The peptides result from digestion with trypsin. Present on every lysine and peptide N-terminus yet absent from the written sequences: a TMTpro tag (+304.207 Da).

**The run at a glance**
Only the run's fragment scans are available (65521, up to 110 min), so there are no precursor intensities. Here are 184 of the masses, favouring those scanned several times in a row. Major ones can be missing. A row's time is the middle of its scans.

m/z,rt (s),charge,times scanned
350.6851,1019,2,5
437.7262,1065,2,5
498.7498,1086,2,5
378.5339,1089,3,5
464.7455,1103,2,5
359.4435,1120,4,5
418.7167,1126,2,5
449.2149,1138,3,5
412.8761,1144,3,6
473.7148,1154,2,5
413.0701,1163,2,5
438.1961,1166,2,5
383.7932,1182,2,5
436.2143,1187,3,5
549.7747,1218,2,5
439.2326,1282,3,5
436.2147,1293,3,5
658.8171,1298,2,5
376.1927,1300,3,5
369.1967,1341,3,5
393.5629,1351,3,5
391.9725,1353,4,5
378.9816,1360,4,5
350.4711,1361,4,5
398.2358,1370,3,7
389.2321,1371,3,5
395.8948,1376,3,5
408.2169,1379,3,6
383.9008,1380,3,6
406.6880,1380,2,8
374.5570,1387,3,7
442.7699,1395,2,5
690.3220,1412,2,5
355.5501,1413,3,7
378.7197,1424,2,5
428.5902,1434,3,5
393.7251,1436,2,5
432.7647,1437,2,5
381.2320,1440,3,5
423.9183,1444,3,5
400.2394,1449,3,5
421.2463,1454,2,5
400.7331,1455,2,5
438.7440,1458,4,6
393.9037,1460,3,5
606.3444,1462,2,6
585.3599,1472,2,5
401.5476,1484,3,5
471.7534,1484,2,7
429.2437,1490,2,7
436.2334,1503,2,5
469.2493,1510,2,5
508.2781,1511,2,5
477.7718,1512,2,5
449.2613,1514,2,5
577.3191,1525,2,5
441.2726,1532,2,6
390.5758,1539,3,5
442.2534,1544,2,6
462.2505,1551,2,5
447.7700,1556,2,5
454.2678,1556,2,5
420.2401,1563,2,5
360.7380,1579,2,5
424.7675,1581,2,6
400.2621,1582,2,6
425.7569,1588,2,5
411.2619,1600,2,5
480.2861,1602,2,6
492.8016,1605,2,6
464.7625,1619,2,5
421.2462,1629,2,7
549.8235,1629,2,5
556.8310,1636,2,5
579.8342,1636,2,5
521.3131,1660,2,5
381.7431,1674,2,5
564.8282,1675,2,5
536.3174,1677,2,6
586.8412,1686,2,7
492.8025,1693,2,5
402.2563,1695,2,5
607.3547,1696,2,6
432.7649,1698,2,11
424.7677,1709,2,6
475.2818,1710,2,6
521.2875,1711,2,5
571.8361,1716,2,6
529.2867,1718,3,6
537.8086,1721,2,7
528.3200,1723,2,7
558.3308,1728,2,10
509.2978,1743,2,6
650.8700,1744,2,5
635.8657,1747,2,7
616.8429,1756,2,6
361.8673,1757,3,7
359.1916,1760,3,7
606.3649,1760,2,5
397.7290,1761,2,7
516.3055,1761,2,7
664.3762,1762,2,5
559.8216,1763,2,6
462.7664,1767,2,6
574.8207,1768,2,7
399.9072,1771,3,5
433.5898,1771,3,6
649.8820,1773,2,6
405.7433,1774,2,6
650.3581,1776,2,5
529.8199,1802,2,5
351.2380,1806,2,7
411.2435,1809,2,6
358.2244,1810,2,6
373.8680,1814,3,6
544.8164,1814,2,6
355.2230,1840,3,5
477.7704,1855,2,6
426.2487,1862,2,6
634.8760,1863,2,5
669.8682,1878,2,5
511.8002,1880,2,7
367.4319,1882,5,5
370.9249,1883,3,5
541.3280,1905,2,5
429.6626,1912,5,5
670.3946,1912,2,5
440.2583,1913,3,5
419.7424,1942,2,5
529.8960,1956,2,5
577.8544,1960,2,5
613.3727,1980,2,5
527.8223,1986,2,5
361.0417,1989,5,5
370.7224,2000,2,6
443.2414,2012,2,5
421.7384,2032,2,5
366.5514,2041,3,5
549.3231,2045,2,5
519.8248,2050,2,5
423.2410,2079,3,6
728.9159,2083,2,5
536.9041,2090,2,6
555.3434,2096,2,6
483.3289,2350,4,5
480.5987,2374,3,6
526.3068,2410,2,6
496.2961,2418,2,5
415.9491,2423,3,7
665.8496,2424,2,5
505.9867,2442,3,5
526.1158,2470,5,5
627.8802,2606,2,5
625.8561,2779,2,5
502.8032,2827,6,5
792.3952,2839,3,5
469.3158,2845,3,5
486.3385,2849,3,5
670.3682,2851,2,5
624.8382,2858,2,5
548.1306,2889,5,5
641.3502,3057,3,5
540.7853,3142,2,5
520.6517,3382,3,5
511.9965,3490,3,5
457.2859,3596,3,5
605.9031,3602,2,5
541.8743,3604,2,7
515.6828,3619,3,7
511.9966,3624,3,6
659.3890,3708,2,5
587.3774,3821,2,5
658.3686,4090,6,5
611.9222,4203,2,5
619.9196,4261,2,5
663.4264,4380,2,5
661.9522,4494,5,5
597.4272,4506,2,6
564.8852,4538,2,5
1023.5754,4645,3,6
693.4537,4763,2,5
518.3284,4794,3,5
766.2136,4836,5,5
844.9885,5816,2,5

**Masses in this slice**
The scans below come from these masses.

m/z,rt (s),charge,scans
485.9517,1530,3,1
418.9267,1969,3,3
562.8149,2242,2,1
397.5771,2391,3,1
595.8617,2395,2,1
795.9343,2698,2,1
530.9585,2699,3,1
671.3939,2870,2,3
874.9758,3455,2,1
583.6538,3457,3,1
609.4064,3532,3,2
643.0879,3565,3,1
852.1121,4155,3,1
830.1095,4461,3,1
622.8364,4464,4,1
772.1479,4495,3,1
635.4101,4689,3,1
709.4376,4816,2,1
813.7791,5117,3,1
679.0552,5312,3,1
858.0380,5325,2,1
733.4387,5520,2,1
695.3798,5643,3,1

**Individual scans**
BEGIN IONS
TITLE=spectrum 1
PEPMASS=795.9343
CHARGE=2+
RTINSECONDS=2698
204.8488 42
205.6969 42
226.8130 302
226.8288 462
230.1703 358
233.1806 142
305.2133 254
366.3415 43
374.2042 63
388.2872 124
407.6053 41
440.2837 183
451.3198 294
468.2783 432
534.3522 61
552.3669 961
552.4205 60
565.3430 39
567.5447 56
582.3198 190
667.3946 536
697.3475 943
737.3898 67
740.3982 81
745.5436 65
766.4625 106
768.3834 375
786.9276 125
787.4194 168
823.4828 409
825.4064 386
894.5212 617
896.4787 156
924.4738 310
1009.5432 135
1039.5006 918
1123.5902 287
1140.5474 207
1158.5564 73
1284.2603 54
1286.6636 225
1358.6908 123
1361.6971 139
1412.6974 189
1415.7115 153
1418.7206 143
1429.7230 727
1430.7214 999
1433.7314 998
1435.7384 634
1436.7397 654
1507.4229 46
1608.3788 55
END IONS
Interpreted peaks: 451.32 = y1 | 552.37 = y2 | 667.39 = y3 | 766.46 = y4 | 823.48 = y5 | 894.52 = y6 | 1009.54 = y7 | 1123.59 = y8 | 468.28 = b1 | 582.32 = b2 | 697.35 = b3 | 768.38 = b4 | 825.41 = b5 | 924.47 = b6 | 1039.50 = b7 | 1140.55 = b8 | 534.35 = y2-H2O | 440.28 = a1 | 896.48 = a6 | 786.93 = precursor-H2O(2+) | 787.42 = precursor-NH3(2+) | 305.21 = tag ion
Putative IDs:
- YNDAGVDTK [high]

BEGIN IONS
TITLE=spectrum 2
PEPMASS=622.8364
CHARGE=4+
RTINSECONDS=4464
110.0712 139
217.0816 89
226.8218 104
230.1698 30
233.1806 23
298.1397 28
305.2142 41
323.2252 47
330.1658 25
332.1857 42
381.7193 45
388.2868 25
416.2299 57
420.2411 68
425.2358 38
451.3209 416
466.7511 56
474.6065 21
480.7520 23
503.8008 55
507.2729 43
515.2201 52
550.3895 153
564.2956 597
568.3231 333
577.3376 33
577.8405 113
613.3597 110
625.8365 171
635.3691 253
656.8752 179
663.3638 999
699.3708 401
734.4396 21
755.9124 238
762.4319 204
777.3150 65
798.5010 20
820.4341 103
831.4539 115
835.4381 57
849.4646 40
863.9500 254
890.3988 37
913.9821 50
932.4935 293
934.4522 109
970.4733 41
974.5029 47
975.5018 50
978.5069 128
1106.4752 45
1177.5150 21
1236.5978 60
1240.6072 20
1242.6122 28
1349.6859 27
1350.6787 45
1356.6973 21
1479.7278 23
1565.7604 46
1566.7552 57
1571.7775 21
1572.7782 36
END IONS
Interpreted peaks: 451.32 = y1 | 550.39 = y2 | 503.80 = y6(2+) | 568.32 = y7(2+) | 625.84 = y8(2+) | 699.37 = y9(2+) | 755.91 = y10(2+) | 820.43 = y11(2+) | 863.95 = y12(2+) | 420.24 = b1 | 507.27 = b2 | 564.30 = b3 | 663.36 = b4 | 762.43 = b5 | 849.46 = b6 | 978.51 = b7 | 934.45 = b14(2+) | 831.45 = b6-H2O | 635.37 = a4 | 734.44 = a5 | 217.08 = int. SE | 330.17 = int. SEL | 515.22 = int. DERN | 305.21 = tag ion
Putative IDs:
- DSGVVSELFDERNDAVK [high]

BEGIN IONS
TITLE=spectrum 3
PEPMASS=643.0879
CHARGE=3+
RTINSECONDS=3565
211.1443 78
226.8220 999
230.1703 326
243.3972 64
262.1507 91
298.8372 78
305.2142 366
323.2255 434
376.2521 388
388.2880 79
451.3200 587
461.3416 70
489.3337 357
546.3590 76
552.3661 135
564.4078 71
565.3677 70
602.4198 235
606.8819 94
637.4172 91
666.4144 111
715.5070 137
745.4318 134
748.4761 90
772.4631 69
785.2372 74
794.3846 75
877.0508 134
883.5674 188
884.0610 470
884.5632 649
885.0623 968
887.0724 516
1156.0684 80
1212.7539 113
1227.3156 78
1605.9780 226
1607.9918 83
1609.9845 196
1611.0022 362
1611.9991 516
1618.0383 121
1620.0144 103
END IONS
Interpreted peaks: 451.32 = y1 | 552.37 = y2 | 666.41 = y3 | 1212.75 = y5 | 606.88 = y5(2+) | 376.25 = b1 | 489.33 = b2 | 602.42 = b3 | 715.51 = b4 | 461.34 = a2 | 637.42 = precursor-NH3(3+) | 305.21 = tag ion
Putative IDs:
- AILINKNTK [high]

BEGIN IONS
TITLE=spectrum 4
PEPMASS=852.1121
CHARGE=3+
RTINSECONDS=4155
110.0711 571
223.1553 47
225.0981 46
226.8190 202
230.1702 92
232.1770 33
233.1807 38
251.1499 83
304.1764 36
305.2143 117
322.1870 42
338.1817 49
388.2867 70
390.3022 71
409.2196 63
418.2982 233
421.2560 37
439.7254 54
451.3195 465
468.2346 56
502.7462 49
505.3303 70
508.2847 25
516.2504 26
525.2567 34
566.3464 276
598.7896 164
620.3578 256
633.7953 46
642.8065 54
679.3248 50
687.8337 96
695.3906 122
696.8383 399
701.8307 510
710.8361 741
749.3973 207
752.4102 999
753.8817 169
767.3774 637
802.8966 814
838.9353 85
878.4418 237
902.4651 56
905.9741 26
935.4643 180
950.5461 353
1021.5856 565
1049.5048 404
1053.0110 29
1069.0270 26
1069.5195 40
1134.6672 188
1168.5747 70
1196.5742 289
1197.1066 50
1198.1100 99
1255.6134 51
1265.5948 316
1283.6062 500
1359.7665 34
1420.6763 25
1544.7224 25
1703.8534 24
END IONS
Interpreted peaks: 451.32 = y1 | 566.35 = y2 | 695.39 = y3 | 752.41 = y4 | 950.55 = y6 | 1021.59 = y7 | 1134.67 = y8 | 1069.03 = y17(2+) | 418.30 = b1 | 505.33 = b2 | 620.36 = b3 | 749.40 = b4 | 878.44 = b5 | 935.46 = b6 | 1049.50 = b7 | 1196.57 = b8 | 1283.61 = b9 | 1420.68 = b10 | 710.84 = b10(2+) | 767.38 = b11(2+) | 802.90 = b12(2+) | 1703.85 = b13 | 1265.59 = b9-H2O | 701.83 = b10-H2O(2+) | 390.30 = a1 | 1168.57 = a8 | 1255.61 = a9 | 223.16 = int. HL-CO | 225.10 = int. SH | 251.15 = int. HL | 322.19 = int. HLA | 338.18 = int. SHL | 409.22 = int. SHLA | 421.26 = int. HLAV | 110.07 = immonium H | 305.21 = tag ion | 1069.52 = y17(2+) 13C
Putative IDs:
- ISDEEGNFSHLAVVGEDK [high]

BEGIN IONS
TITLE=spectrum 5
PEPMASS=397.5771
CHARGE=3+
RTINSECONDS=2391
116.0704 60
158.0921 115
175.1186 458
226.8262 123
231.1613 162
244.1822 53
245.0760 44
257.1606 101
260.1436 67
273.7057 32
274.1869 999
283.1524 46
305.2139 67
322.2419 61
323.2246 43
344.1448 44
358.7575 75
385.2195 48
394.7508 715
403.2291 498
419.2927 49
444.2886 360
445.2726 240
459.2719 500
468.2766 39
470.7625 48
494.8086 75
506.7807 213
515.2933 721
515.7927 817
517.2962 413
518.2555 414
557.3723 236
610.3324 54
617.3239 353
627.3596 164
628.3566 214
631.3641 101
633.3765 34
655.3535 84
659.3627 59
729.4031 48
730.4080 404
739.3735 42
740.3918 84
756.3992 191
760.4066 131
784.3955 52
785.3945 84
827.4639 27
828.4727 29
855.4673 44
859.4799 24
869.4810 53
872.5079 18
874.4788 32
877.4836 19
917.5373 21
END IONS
Interpreted peaks: 175.12 = y1 | 274.19 = y2 | 403.23 = y3 | 518.26 = y4 | 617.32 = y5 | 730.41 = y6 | 231.16 = b1(2+) | 394.75 = b4(2+) | 917.54 = b5 | 459.27 = b5(2+) | 158.09 = y1-NH3 | 257.16 = y2-NH3 | 385.22 = y3-H2O | 557.37 = b2-NH3 | 245.08 = int. DE | 344.14 = int. VDE | 305.21 = tag ion
Putative IDs:
- RIVDEVR [high]

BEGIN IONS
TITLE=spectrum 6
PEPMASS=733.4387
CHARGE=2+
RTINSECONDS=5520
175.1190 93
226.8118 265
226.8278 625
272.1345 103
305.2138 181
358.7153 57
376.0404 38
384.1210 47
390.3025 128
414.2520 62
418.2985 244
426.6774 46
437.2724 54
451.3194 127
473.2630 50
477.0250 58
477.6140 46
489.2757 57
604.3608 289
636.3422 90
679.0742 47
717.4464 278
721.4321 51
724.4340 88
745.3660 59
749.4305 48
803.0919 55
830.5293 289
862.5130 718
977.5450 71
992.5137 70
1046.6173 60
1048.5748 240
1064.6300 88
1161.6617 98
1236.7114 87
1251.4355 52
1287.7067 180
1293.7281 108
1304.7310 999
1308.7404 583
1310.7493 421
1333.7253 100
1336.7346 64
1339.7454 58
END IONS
Interpreted peaks: 175.12 = y1 | 489.28 = y4 | 636.34 = y5 | 749.43 = y6 | 862.51 = y7 | 977.55 = y8 | 1048.57 = y9 | 418.30 = b1 | 604.36 = b3 | 717.45 = b4 | 830.53 = b5 | 1064.63 = b7 | 272.13 = y2-NH3 | 1046.62 = b7-H2O | 390.30 = a1 | 724.43 = precursor-H2O(2+) | 305.21 = tag ion
Putative IDs:
- IADLLFSLNR [high]

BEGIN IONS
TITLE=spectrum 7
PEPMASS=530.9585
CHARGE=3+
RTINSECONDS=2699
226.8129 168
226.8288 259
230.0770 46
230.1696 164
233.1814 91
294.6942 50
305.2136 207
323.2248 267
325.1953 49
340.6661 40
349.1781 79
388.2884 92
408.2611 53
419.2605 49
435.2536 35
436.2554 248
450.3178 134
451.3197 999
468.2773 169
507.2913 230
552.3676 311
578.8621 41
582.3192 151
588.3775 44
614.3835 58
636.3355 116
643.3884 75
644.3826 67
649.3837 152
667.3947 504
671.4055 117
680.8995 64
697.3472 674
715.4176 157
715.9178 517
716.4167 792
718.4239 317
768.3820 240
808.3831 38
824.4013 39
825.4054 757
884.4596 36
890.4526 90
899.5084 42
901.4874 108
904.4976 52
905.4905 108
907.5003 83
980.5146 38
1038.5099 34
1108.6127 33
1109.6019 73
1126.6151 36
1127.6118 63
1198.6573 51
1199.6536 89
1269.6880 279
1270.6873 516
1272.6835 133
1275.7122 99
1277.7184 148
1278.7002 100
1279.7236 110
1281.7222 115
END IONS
The same neutral mass as scan 1, in a different charge state and at about the same time. The peaks in common include scan 1's b1, b2, b3, b4, b5, y1, y2 and y3.
Interpreted peaks: 451.32 = y1 | 552.37 = y2 | 667.39 = y3 | 468.28 = b1 | 582.32 = b2 | 697.35 = b3 | 768.38 = b4 | 825.41 = b5 | 649.38 = y3-H2O | 325.20 = y3-H2O(2+) | 808.38 = b5-NH3 | 305.21 = tag ion
Putative IDs:
- YNDAGVDTK [high]

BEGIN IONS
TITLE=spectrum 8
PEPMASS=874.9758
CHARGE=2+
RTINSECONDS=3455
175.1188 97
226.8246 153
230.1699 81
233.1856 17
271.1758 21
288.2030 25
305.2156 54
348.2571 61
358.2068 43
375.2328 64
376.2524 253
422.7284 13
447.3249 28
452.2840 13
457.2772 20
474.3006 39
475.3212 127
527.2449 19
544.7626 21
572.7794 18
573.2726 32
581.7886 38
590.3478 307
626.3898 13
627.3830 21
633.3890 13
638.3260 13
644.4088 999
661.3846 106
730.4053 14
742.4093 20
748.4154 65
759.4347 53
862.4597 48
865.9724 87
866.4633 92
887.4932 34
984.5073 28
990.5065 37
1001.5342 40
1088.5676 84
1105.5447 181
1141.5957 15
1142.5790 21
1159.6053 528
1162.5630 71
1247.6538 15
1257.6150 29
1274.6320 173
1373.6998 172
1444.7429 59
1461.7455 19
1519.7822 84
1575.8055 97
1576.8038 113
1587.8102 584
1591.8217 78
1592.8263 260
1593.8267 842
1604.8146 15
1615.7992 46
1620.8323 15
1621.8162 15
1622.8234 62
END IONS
Interpreted peaks: 175.12 = y1 | 288.20 = y2 | 375.23 = y3 | 474.30 = y4 | 644.41 = y6 | 759.43 = y7 | 887.49 = y8 | 1001.53 = y9 | 1088.57 = y10 | 1159.61 = y11 | 1274.63 = y12 | 1373.70 = y13 | 376.25 = b1 | 475.32 = b2 | 590.35 = b3 | 661.38 = b4 | 748.42 = b5 | 862.46 = b6 | 1105.54 = b8 | 1162.56 = b9 | 1461.75 = b12 | 271.18 = y2-NH3 | 358.21 = y3-NH3 | 457.28 = y4-NH3 | 627.38 = y6-NH3 | 742.41 = y7-NH3 | 984.51 = y9-NH3 | 1141.60 = y11-H2O | 1142.58 = y11-NH3 | 730.41 = b5-H2O | 348.26 = a1 | 447.32 = a2 | 633.39 = a4 | 865.97 = precursor-H2O(2+) | 866.46 = precursor-NH3(2+) | 305.22 = tag ion
Putative IDs:
- AVDASNQDGIVSLR [high]

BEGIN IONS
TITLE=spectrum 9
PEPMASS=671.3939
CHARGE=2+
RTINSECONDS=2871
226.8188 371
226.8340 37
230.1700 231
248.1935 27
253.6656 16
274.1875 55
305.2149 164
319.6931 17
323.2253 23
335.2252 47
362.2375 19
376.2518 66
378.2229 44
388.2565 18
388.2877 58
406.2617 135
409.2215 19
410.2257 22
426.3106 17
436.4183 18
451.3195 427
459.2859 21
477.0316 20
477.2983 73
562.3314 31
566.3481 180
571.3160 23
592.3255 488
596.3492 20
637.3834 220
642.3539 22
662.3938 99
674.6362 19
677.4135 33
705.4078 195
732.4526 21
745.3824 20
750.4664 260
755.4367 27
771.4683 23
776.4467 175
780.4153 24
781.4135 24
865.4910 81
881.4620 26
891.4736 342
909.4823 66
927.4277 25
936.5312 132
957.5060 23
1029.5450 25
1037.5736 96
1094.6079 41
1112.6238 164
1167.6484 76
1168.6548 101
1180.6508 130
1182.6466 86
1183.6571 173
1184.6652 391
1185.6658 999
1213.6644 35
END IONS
Interpreted peaks: 451.32 = y1 | 566.35 = y2 | 637.38 = y3 | 750.47 = y4 | 865.49 = y5 | 936.53 = y6 | 406.26 = b1 | 477.30 = b2 | 592.33 = b3 | 705.41 = b4 | 776.45 = b5 | 891.47 = b6 | 732.45 = y4-H2O | 459.29 = b2-H2O | 677.41 = a4 | 662.39 = precursor-H2O(2+) | 305.21 = tag ion
Putative IDs:
- TADLADK [high]

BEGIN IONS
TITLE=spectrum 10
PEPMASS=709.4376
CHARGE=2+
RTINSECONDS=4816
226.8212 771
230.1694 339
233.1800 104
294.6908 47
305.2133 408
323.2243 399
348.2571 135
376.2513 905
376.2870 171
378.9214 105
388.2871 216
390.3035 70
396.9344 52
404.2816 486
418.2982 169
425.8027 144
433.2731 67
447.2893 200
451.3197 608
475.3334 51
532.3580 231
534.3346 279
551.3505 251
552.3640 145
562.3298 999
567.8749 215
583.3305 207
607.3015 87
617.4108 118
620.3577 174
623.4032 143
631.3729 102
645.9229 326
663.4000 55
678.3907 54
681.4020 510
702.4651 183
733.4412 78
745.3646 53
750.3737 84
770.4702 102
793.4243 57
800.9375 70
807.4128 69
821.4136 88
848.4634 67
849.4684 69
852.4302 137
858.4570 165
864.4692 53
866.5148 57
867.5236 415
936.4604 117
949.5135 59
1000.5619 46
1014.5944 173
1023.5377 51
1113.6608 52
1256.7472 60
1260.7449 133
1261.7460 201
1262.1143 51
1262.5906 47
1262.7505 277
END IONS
Interpreted peaks: 451.32 = y1 | 552.36 = y2 | 623.40 = y3 | 770.47 = y4 | 867.52 = y5 | 1014.59 = y6 | 404.28 = b1 | 551.35 = b2 | 866.51 = b5 | 376.29 = a1 | 305.21 = tag ion
Putative IDs:
- VFPFATK [high]

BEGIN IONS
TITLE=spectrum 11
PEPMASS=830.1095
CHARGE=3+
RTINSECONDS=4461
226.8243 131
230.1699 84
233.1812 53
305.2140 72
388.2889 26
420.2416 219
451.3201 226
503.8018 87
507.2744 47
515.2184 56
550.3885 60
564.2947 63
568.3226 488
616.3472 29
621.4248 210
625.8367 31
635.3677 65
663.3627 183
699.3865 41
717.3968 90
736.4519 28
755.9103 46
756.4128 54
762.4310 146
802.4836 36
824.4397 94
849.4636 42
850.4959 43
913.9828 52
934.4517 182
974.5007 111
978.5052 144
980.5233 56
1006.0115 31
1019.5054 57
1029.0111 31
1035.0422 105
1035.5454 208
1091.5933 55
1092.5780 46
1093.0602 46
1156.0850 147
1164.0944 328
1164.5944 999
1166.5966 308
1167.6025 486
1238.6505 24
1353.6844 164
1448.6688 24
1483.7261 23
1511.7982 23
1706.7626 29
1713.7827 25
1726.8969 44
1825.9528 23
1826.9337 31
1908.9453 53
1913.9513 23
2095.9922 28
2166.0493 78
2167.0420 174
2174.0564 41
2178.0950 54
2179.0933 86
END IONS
Same neutral mass as scan 2, at another charge and at about the same time. Shared peaks include scan 2's b7, b14(2+), y1, y2, y6(2+), y7(2+), y8(2+) and y10(2+).
Interpreted peaks: 451.32 = y1 | 550.39 = y2 | 621.42 = y3 | 736.45 = y4 | 850.50 = y5 | 503.80 = y6(2+) | 568.32 = y7(2+) | 625.84 = y8(2+) | 755.91 = y10(2+) | 1726.90 = y12 | 1825.95 = y13 | 1035.04 = y16(2+) | 420.24 = b1 | 507.27 = b2 | 564.29 = b3 | 663.36 = b4 | 762.43 = b5 | 849.46 = b6 | 978.51 = b7 | 1091.59 = b8 | 1238.65 = b9 | 1353.68 = b10 | 934.45 = b14(2+) | 1019.51 = b16(2+) | 635.37 = a4 | 824.44 = precursor-NH3(3+) | 515.22 = int. DERN | 305.21 = tag ion | 756.41 = y10(2+) 13C | 1035.55 = y16(2+) 13C
Putative IDs:
- DSGVVSELFDERNDAVK [high]

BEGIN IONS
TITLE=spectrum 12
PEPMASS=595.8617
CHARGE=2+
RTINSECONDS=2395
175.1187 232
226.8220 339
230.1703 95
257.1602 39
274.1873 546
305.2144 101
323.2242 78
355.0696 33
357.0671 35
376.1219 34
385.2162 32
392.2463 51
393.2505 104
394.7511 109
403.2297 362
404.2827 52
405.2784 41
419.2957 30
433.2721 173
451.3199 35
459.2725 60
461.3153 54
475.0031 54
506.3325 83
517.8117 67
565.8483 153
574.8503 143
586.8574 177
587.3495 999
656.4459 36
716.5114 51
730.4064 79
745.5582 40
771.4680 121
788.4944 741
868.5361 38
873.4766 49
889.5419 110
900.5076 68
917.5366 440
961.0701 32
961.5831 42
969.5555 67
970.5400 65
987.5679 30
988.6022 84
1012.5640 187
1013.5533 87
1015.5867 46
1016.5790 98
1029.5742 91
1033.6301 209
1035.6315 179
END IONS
The same neutral mass as scan 5, at another charge and at about the same time. The peaks in common include scan 5's b4(2+), b5, b5(2+), y1, y2, y3 and y6.
Interpreted peaks: 175.12 = y1 | 274.19 = y2 | 403.23 = y3 | 730.41 = y6 | 461.32 = b1 | 788.49 = b4 | 394.75 = b4(2+) | 917.54 = b5 | 459.27 = b5(2+) | 257.16 = y2-NH3 | 385.22 = y3-H2O | 656.45 = b3-NH3 | 771.47 = b4-NH3 | 900.51 = b5-NH3 | 889.54 = a5 | 586.86 = precursor-H2O(2+) | 587.35 = precursor-NH3(2+) | 305.21 = tag ion
Putative IDs:
- RIVDEVR [medium]

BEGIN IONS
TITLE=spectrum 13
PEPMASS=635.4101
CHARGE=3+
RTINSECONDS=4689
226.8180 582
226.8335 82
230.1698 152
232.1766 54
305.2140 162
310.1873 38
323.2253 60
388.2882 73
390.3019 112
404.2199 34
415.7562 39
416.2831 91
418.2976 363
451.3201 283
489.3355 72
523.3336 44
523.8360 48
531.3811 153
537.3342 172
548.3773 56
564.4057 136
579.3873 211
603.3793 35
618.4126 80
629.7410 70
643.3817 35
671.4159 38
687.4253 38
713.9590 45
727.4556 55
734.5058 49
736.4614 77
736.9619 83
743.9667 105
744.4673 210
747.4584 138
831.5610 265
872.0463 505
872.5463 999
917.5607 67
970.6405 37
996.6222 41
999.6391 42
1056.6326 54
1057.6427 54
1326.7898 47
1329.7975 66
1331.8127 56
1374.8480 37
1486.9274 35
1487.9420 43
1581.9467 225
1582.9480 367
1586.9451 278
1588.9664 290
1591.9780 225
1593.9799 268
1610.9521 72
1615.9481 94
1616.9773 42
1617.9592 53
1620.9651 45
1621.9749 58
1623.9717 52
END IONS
Interpreted peaks: 451.32 = y1 | 564.41 = y2 | 734.51 = y4 | 831.56 = y5 | 416.28 = y5(2+) | 579.39 = y8(2+) | 687.43 = y10(2+) | 1486.93 = y11 | 743.97 = y11(2+) | 418.30 = b1 | 531.38 = b2 | 618.41 = b3 | 747.46 = b4 | 917.56 = b6 | 537.33 = b7(2+) | 727.46 = b11(2+) | 970.64 = y6-NH3 | 1056.63 = b7-NH3 | 390.30 = a1 | 629.74 = precursor-NH3(3+) | 305.21 = tag ion | 1057.64 = b7-NH3 13C | 1487.94 = y11 13C
Putative IDs:
- ILSEGLRPGLLK [high]

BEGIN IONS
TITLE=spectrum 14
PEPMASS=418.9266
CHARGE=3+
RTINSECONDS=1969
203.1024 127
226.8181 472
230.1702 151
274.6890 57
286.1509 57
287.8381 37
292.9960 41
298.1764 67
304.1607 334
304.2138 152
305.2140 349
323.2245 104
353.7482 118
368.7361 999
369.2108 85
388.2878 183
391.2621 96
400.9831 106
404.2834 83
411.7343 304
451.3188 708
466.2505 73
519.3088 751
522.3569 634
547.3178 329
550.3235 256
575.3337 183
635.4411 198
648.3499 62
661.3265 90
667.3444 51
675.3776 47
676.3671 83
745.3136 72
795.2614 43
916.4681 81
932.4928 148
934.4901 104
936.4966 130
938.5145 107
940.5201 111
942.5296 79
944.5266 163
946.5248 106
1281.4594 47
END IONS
Interpreted peaks: none made
Putative IDs: no reliable match

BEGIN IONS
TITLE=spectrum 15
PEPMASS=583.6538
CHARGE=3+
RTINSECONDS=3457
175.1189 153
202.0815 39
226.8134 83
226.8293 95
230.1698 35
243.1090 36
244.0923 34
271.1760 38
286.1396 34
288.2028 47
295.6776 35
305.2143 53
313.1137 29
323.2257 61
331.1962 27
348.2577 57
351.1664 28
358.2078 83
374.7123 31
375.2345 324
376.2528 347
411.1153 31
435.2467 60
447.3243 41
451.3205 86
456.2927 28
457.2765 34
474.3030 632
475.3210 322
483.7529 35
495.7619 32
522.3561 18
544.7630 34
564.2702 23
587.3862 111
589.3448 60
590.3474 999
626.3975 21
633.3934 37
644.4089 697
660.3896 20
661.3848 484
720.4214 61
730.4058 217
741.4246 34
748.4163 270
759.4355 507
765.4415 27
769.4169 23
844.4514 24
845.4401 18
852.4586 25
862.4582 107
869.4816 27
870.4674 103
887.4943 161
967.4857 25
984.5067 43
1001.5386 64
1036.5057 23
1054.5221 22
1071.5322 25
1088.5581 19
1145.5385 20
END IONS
The same neutral mass as scan 8, in a different charge state and at about the same time. Shared peaks include that scan's y1, y2, y3, y4, y6, y7, y8 and y9.
Interpreted peaks: 175.12 = y1 | 288.20 = y2 | 375.23 = y3 | 474.30 = y4 | 587.39 = y5 | 644.41 = y6 | 759.44 = y7 | 887.49 = y8 | 1001.54 = y9 | 376.25 = b1 | 475.32 = b2 | 590.35 = b3 | 661.38 = b4 | 748.42 = b5 | 862.46 = b6 | 271.18 = y2-NH3 | 358.21 = y3-NH3 | 456.29 = y4-H2O | 457.28 = y4-NH3 | 626.40 = y6-H2O | 741.42 = y7-H2O | 869.48 = y8-H2O | 870.47 = y8-NH3 | 435.25 = y8-H2O(2+) | 984.51 = y9-NH3 | 730.41 = b5-H2O | 844.45 = b6-H2O | 845.44 = b6-NH3 | 1145.54 = b9-NH3 | 348.26 = a1 | 447.32 = a2 | 633.39 = a4 | 720.42 = a5 | 202.08 = int. SN | 243.11 = int. NQ | 244.09 = int. QD | 286.14 = int. VDA | 305.21 = tag ion
Putative IDs:
- AVDASNQDGIVSLR [high]

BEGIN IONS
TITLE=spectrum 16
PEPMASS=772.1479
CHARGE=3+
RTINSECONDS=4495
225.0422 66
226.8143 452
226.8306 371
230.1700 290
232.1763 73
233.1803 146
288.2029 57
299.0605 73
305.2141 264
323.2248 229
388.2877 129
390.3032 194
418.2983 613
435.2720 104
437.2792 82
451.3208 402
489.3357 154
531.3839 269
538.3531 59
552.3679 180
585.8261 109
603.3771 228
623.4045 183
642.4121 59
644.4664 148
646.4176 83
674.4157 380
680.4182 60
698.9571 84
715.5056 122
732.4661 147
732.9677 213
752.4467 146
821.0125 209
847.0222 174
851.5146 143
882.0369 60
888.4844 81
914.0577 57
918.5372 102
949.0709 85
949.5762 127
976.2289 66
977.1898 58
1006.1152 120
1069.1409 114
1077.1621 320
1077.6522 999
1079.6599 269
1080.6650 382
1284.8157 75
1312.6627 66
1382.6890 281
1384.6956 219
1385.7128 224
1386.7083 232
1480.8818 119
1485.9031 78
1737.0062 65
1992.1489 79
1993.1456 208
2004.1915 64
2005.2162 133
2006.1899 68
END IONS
Interpreted peaks: 451.32 = y1 | 552.37 = y2 | 623.40 = y3 | 752.45 = y4 | 851.51 = y5 | 642.41 = y6(2+) | 698.96 = y7(2+) | 821.01 = y9(2+) | 949.07 = y12(2+) | 418.30 = b1 | 489.34 = b2 | 603.38 = b3 | 674.42 = b4 | 918.54 = b6 | 732.47 = b8(2+) | 882.04 = b11(2+) | 390.30 = a1 | 646.42 = a4 | 305.21 = tag ion | 732.97 = b8(2+) 13C | 949.58 = y12(2+) 13C
Putative IDs:
- LANAPFIKVEATK [high]

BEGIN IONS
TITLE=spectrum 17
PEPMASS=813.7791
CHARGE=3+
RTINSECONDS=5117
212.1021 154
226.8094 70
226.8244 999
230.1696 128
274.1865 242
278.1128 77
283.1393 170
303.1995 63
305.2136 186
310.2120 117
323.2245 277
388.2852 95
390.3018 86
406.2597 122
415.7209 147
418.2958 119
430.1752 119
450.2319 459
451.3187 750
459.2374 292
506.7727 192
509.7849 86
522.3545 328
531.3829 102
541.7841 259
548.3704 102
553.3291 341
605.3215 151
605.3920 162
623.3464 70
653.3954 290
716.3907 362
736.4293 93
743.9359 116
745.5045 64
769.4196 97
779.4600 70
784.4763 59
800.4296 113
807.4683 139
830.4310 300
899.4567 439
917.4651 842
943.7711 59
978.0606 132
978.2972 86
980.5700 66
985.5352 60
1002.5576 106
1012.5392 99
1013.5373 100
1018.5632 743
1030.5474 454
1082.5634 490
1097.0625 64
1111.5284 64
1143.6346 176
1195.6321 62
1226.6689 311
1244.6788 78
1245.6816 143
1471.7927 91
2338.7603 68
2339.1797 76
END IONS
Interpreted peaks: 451.32 = y1 | 522.35 = y2 | 653.40 = y3 | 800.43 = y4 | 1082.56 = y7 | 541.78 = y7(2+) | 406.26 = b1 | 553.33 = b2 | 716.39 = b3 | 830.43 = b4 | 917.47 = b5 | 1030.55 = b6 | 1143.63 = b7 | 1244.68 = b8 | 736.43 = y4-CH4SO | 807.47 = y5-CH4SO | 1018.56 = y7-CH4SO | 509.78 = y7-CH4SO(2+) | 899.46 = b5-H2O | 1012.54 = b6-H2O | 1226.67 = b8-H2O | 1002.56 = a6 | 212.10 = int. PN | 278.11 = int. YN | 283.14 = int. PNA | 430.18 = int. PNAM[Oxidation] | 305.21 = tag ion | 1013.54 = b6-H2O 13C
Putative IDs:
- TFYNSLITIPNAM[Oxidation]MAK [high]

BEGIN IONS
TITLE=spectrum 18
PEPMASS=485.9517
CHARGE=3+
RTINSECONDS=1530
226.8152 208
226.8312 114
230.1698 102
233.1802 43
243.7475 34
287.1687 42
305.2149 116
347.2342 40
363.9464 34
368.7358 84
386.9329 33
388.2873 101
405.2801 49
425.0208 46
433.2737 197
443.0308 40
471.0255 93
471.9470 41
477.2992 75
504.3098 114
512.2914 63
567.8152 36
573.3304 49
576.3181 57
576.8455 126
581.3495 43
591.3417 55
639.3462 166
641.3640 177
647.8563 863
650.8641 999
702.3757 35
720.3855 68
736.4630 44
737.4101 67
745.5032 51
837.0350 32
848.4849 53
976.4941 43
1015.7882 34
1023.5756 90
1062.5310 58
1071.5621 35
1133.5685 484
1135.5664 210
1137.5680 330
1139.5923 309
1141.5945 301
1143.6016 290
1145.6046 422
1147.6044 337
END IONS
Interpreted peaks: 736.46 = y3 | 368.74 = y3(2+) | 1023.58 = y6 | 512.29 = y6(2+) | 433.27 = b1 | 504.31 = b2 | 591.34 = b3 | 720.39 = b4 | 576.85 = b5(2+) | 641.36 = b6(2+) | 848.48 = y4-NH3 | 573.33 = b3-H2O | 702.38 = b4-H2O | 405.28 = a1 | 305.21 = tag ion
Putative IDs:
- QASEKER [high]

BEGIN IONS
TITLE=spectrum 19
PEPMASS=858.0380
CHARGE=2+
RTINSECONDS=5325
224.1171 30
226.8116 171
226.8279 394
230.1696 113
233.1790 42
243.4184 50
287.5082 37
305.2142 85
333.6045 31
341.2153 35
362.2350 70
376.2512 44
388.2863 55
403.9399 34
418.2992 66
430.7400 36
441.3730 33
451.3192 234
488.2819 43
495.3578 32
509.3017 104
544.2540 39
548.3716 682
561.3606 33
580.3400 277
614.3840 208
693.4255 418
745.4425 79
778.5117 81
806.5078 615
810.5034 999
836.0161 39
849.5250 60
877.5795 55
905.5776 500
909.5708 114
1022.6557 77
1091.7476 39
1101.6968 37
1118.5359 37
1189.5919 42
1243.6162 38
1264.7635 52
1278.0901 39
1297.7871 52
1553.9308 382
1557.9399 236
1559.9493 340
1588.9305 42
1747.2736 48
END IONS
Interpreted peaks: 451.32 = y1 | 614.38 = y2 | 810.50 = y4 | 909.57 = y5 | 1022.66 = y6 | 362.24 = b1 | 509.30 = b2 | 580.34 = b3 | 693.43 = b4 | 806.51 = b5 | 905.58 = b6 | 1101.70 = b8 | 1264.76 = b9 | 778.51 = a5 | 877.58 = a6 | 849.53 = precursor-NH3(2+) | 305.21 = tag ion
Putative IDs:
- GFALLVPVYK [high]

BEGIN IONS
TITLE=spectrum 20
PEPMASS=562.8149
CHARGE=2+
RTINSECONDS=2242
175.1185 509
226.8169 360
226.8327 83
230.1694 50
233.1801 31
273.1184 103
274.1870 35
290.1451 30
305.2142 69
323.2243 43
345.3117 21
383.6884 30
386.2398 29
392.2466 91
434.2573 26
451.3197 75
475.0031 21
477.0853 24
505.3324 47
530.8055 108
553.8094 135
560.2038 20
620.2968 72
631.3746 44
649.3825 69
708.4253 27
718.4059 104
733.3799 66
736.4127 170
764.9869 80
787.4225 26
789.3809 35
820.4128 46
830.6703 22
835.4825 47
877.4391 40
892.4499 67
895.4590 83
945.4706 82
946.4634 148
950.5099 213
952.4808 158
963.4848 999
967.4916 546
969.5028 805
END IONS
Interpreted peaks: 175.12 = y1 | 290.15 = y2 | 620.30 = y6 | 733.38 = y7 | 392.25 = b1 | 505.33 = b2 | 649.38 = b4 | 736.41 = b5 | 835.48 = b6 | 950.51 = b7 | 273.12 = y2-NH3 | 631.37 = b4-H2O | 718.41 = b5-H2O | 553.81 = precursor-H2O(2+) | 305.21 = tag ion
Putative IDs:
- SLGSSVDR [high]

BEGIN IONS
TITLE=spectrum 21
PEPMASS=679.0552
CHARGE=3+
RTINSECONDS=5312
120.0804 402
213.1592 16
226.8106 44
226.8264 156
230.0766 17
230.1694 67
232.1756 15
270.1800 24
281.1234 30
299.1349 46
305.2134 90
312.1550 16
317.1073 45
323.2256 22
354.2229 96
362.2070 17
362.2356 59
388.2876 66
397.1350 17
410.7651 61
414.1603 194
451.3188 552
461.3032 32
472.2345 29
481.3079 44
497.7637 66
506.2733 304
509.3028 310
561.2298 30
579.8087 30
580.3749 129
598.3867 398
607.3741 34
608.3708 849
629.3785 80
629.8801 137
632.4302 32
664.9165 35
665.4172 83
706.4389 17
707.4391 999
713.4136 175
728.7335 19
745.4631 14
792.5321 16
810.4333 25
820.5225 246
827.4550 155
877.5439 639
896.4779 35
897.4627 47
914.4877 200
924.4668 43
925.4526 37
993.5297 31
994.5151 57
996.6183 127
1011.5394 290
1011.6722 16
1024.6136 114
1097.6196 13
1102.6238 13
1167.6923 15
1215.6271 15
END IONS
Interpreted peaks: 451.32 = y1 | 598.39 = y2 | 713.41 = y3 | 827.46 = y4 | 914.49 = y5 | 1011.54 = y6 | 506.27 = y6(2+) | 579.81 = y7(2+) | 1215.63 = y8 | 362.24 = b1 | 509.30 = b2 | 608.37 = b3 | 707.44 = b4 | 820.52 = b5 | 877.54 = b6 | 1024.61 = b7 | 810.43 = y4-NH3 | 896.48 = y5-H2O | 897.46 = y5-NH3 | 993.53 = y6-H2O | 994.52 = y6-NH3 | 497.76 = y6-NH3(2+) | 481.31 = a2 | 580.37 = a3 | 792.53 = a5 | 996.62 = a7 | 213.16 = int. VL | 230.08 = int. ND | 270.18 = int. VLG | 281.12 = int. PSN-H2O | 299.13 = int. PSN | 317.11 = int. SND | 414.16 = int. PSND | 561.23 = int. PSNDF | 120.08 = immonium F | 305.21 = tag ion
Putative IDs:
- GFVVLGFPSNDFK [high]

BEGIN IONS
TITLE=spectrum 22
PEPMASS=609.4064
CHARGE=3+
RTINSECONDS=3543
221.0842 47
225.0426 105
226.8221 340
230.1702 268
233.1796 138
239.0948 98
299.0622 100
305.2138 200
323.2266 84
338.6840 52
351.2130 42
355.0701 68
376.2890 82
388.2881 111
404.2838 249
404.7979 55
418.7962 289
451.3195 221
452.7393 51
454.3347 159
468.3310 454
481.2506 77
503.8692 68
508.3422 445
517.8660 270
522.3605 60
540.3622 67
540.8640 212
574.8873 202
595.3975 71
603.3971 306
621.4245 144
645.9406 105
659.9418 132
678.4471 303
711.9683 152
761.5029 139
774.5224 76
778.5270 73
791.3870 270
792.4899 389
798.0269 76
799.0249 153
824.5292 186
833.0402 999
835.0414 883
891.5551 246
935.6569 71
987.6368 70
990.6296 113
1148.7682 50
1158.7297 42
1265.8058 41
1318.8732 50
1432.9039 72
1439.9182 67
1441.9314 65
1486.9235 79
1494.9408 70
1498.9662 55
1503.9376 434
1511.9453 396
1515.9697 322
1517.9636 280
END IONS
Interpreted peaks: 451.32 = y1 | 508.34 = y2 | 621.42 = y3 | 678.45 = y4 | 792.49 = y5 | 891.56 = y6 | 990.63 = y7 | 711.97 = y8(2+) | 404.28 = b1 | 418.80 = b2(2+) | 935.66 = b3 | 468.33 = b3(2+) | 517.87 = b4(2+) | 1148.77 = b5 | 574.89 = b5(2+) | 603.40 = b6(2+) | 1318.87 = b7 | 659.94 = b7(2+) | 376.29 = a1 | 305.21 = tag ion
Putative IDs:
- VKVVNGLGK [high]

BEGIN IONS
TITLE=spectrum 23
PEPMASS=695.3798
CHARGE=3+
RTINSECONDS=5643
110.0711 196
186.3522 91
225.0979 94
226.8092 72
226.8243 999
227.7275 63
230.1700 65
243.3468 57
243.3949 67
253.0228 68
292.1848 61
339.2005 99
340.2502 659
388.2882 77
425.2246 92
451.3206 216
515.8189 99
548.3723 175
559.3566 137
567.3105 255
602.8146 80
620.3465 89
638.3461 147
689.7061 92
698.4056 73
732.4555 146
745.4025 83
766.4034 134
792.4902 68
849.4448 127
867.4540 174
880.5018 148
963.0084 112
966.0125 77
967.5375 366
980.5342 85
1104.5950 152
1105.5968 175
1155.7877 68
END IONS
Interpreted peaks: 620.35 = y5 | 880.50 = y7 | 967.54 = y8 | 1104.60 = y9 | 567.31 = b2 | 638.35 = b3 | 766.40 = b4 | 867.45 = b5 | 980.53 = b6 | 602.81 = b8(2+) | 849.44 = b5-H2O | 689.71 = precursor-NH3(3+) | 110.07 = immonium H | 1105.60 = y9 13C
Putative IDs:
- FDAQTLHSFIQAVFR [high]

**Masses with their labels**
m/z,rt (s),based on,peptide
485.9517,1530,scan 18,QASEKER
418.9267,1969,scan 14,unassigned
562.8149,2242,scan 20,SLGSSVDR
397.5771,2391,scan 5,RIVDEVR
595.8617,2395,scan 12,RIVDEVR (uncertain)
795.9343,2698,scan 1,YNDAGVDTK
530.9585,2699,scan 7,YNDAGVDTK
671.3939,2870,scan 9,TADLADK
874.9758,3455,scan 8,AVDASNQDGIVSLR
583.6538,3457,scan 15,AVDASNQDGIVSLR
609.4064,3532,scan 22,VKVVNGLGK
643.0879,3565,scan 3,AILINKNTK
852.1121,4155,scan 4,ISDEEGNFSHLAVVGEDK
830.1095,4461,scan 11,DSGVVSELFDERNDAVK
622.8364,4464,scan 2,DSGVVSELFDERNDAVK
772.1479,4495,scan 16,LANAPFIKVEATK
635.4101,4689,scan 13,ILSEGLRPGLLK
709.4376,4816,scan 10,VFPFATK
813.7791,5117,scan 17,TFYNSLITIPNAM[Oxidation]MAK
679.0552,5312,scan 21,GFVVLGFPSNDFK
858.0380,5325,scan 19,GFALLVPVYK
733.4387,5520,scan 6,IADLLFSLNR
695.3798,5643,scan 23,FDAQTLHSFIQAVFR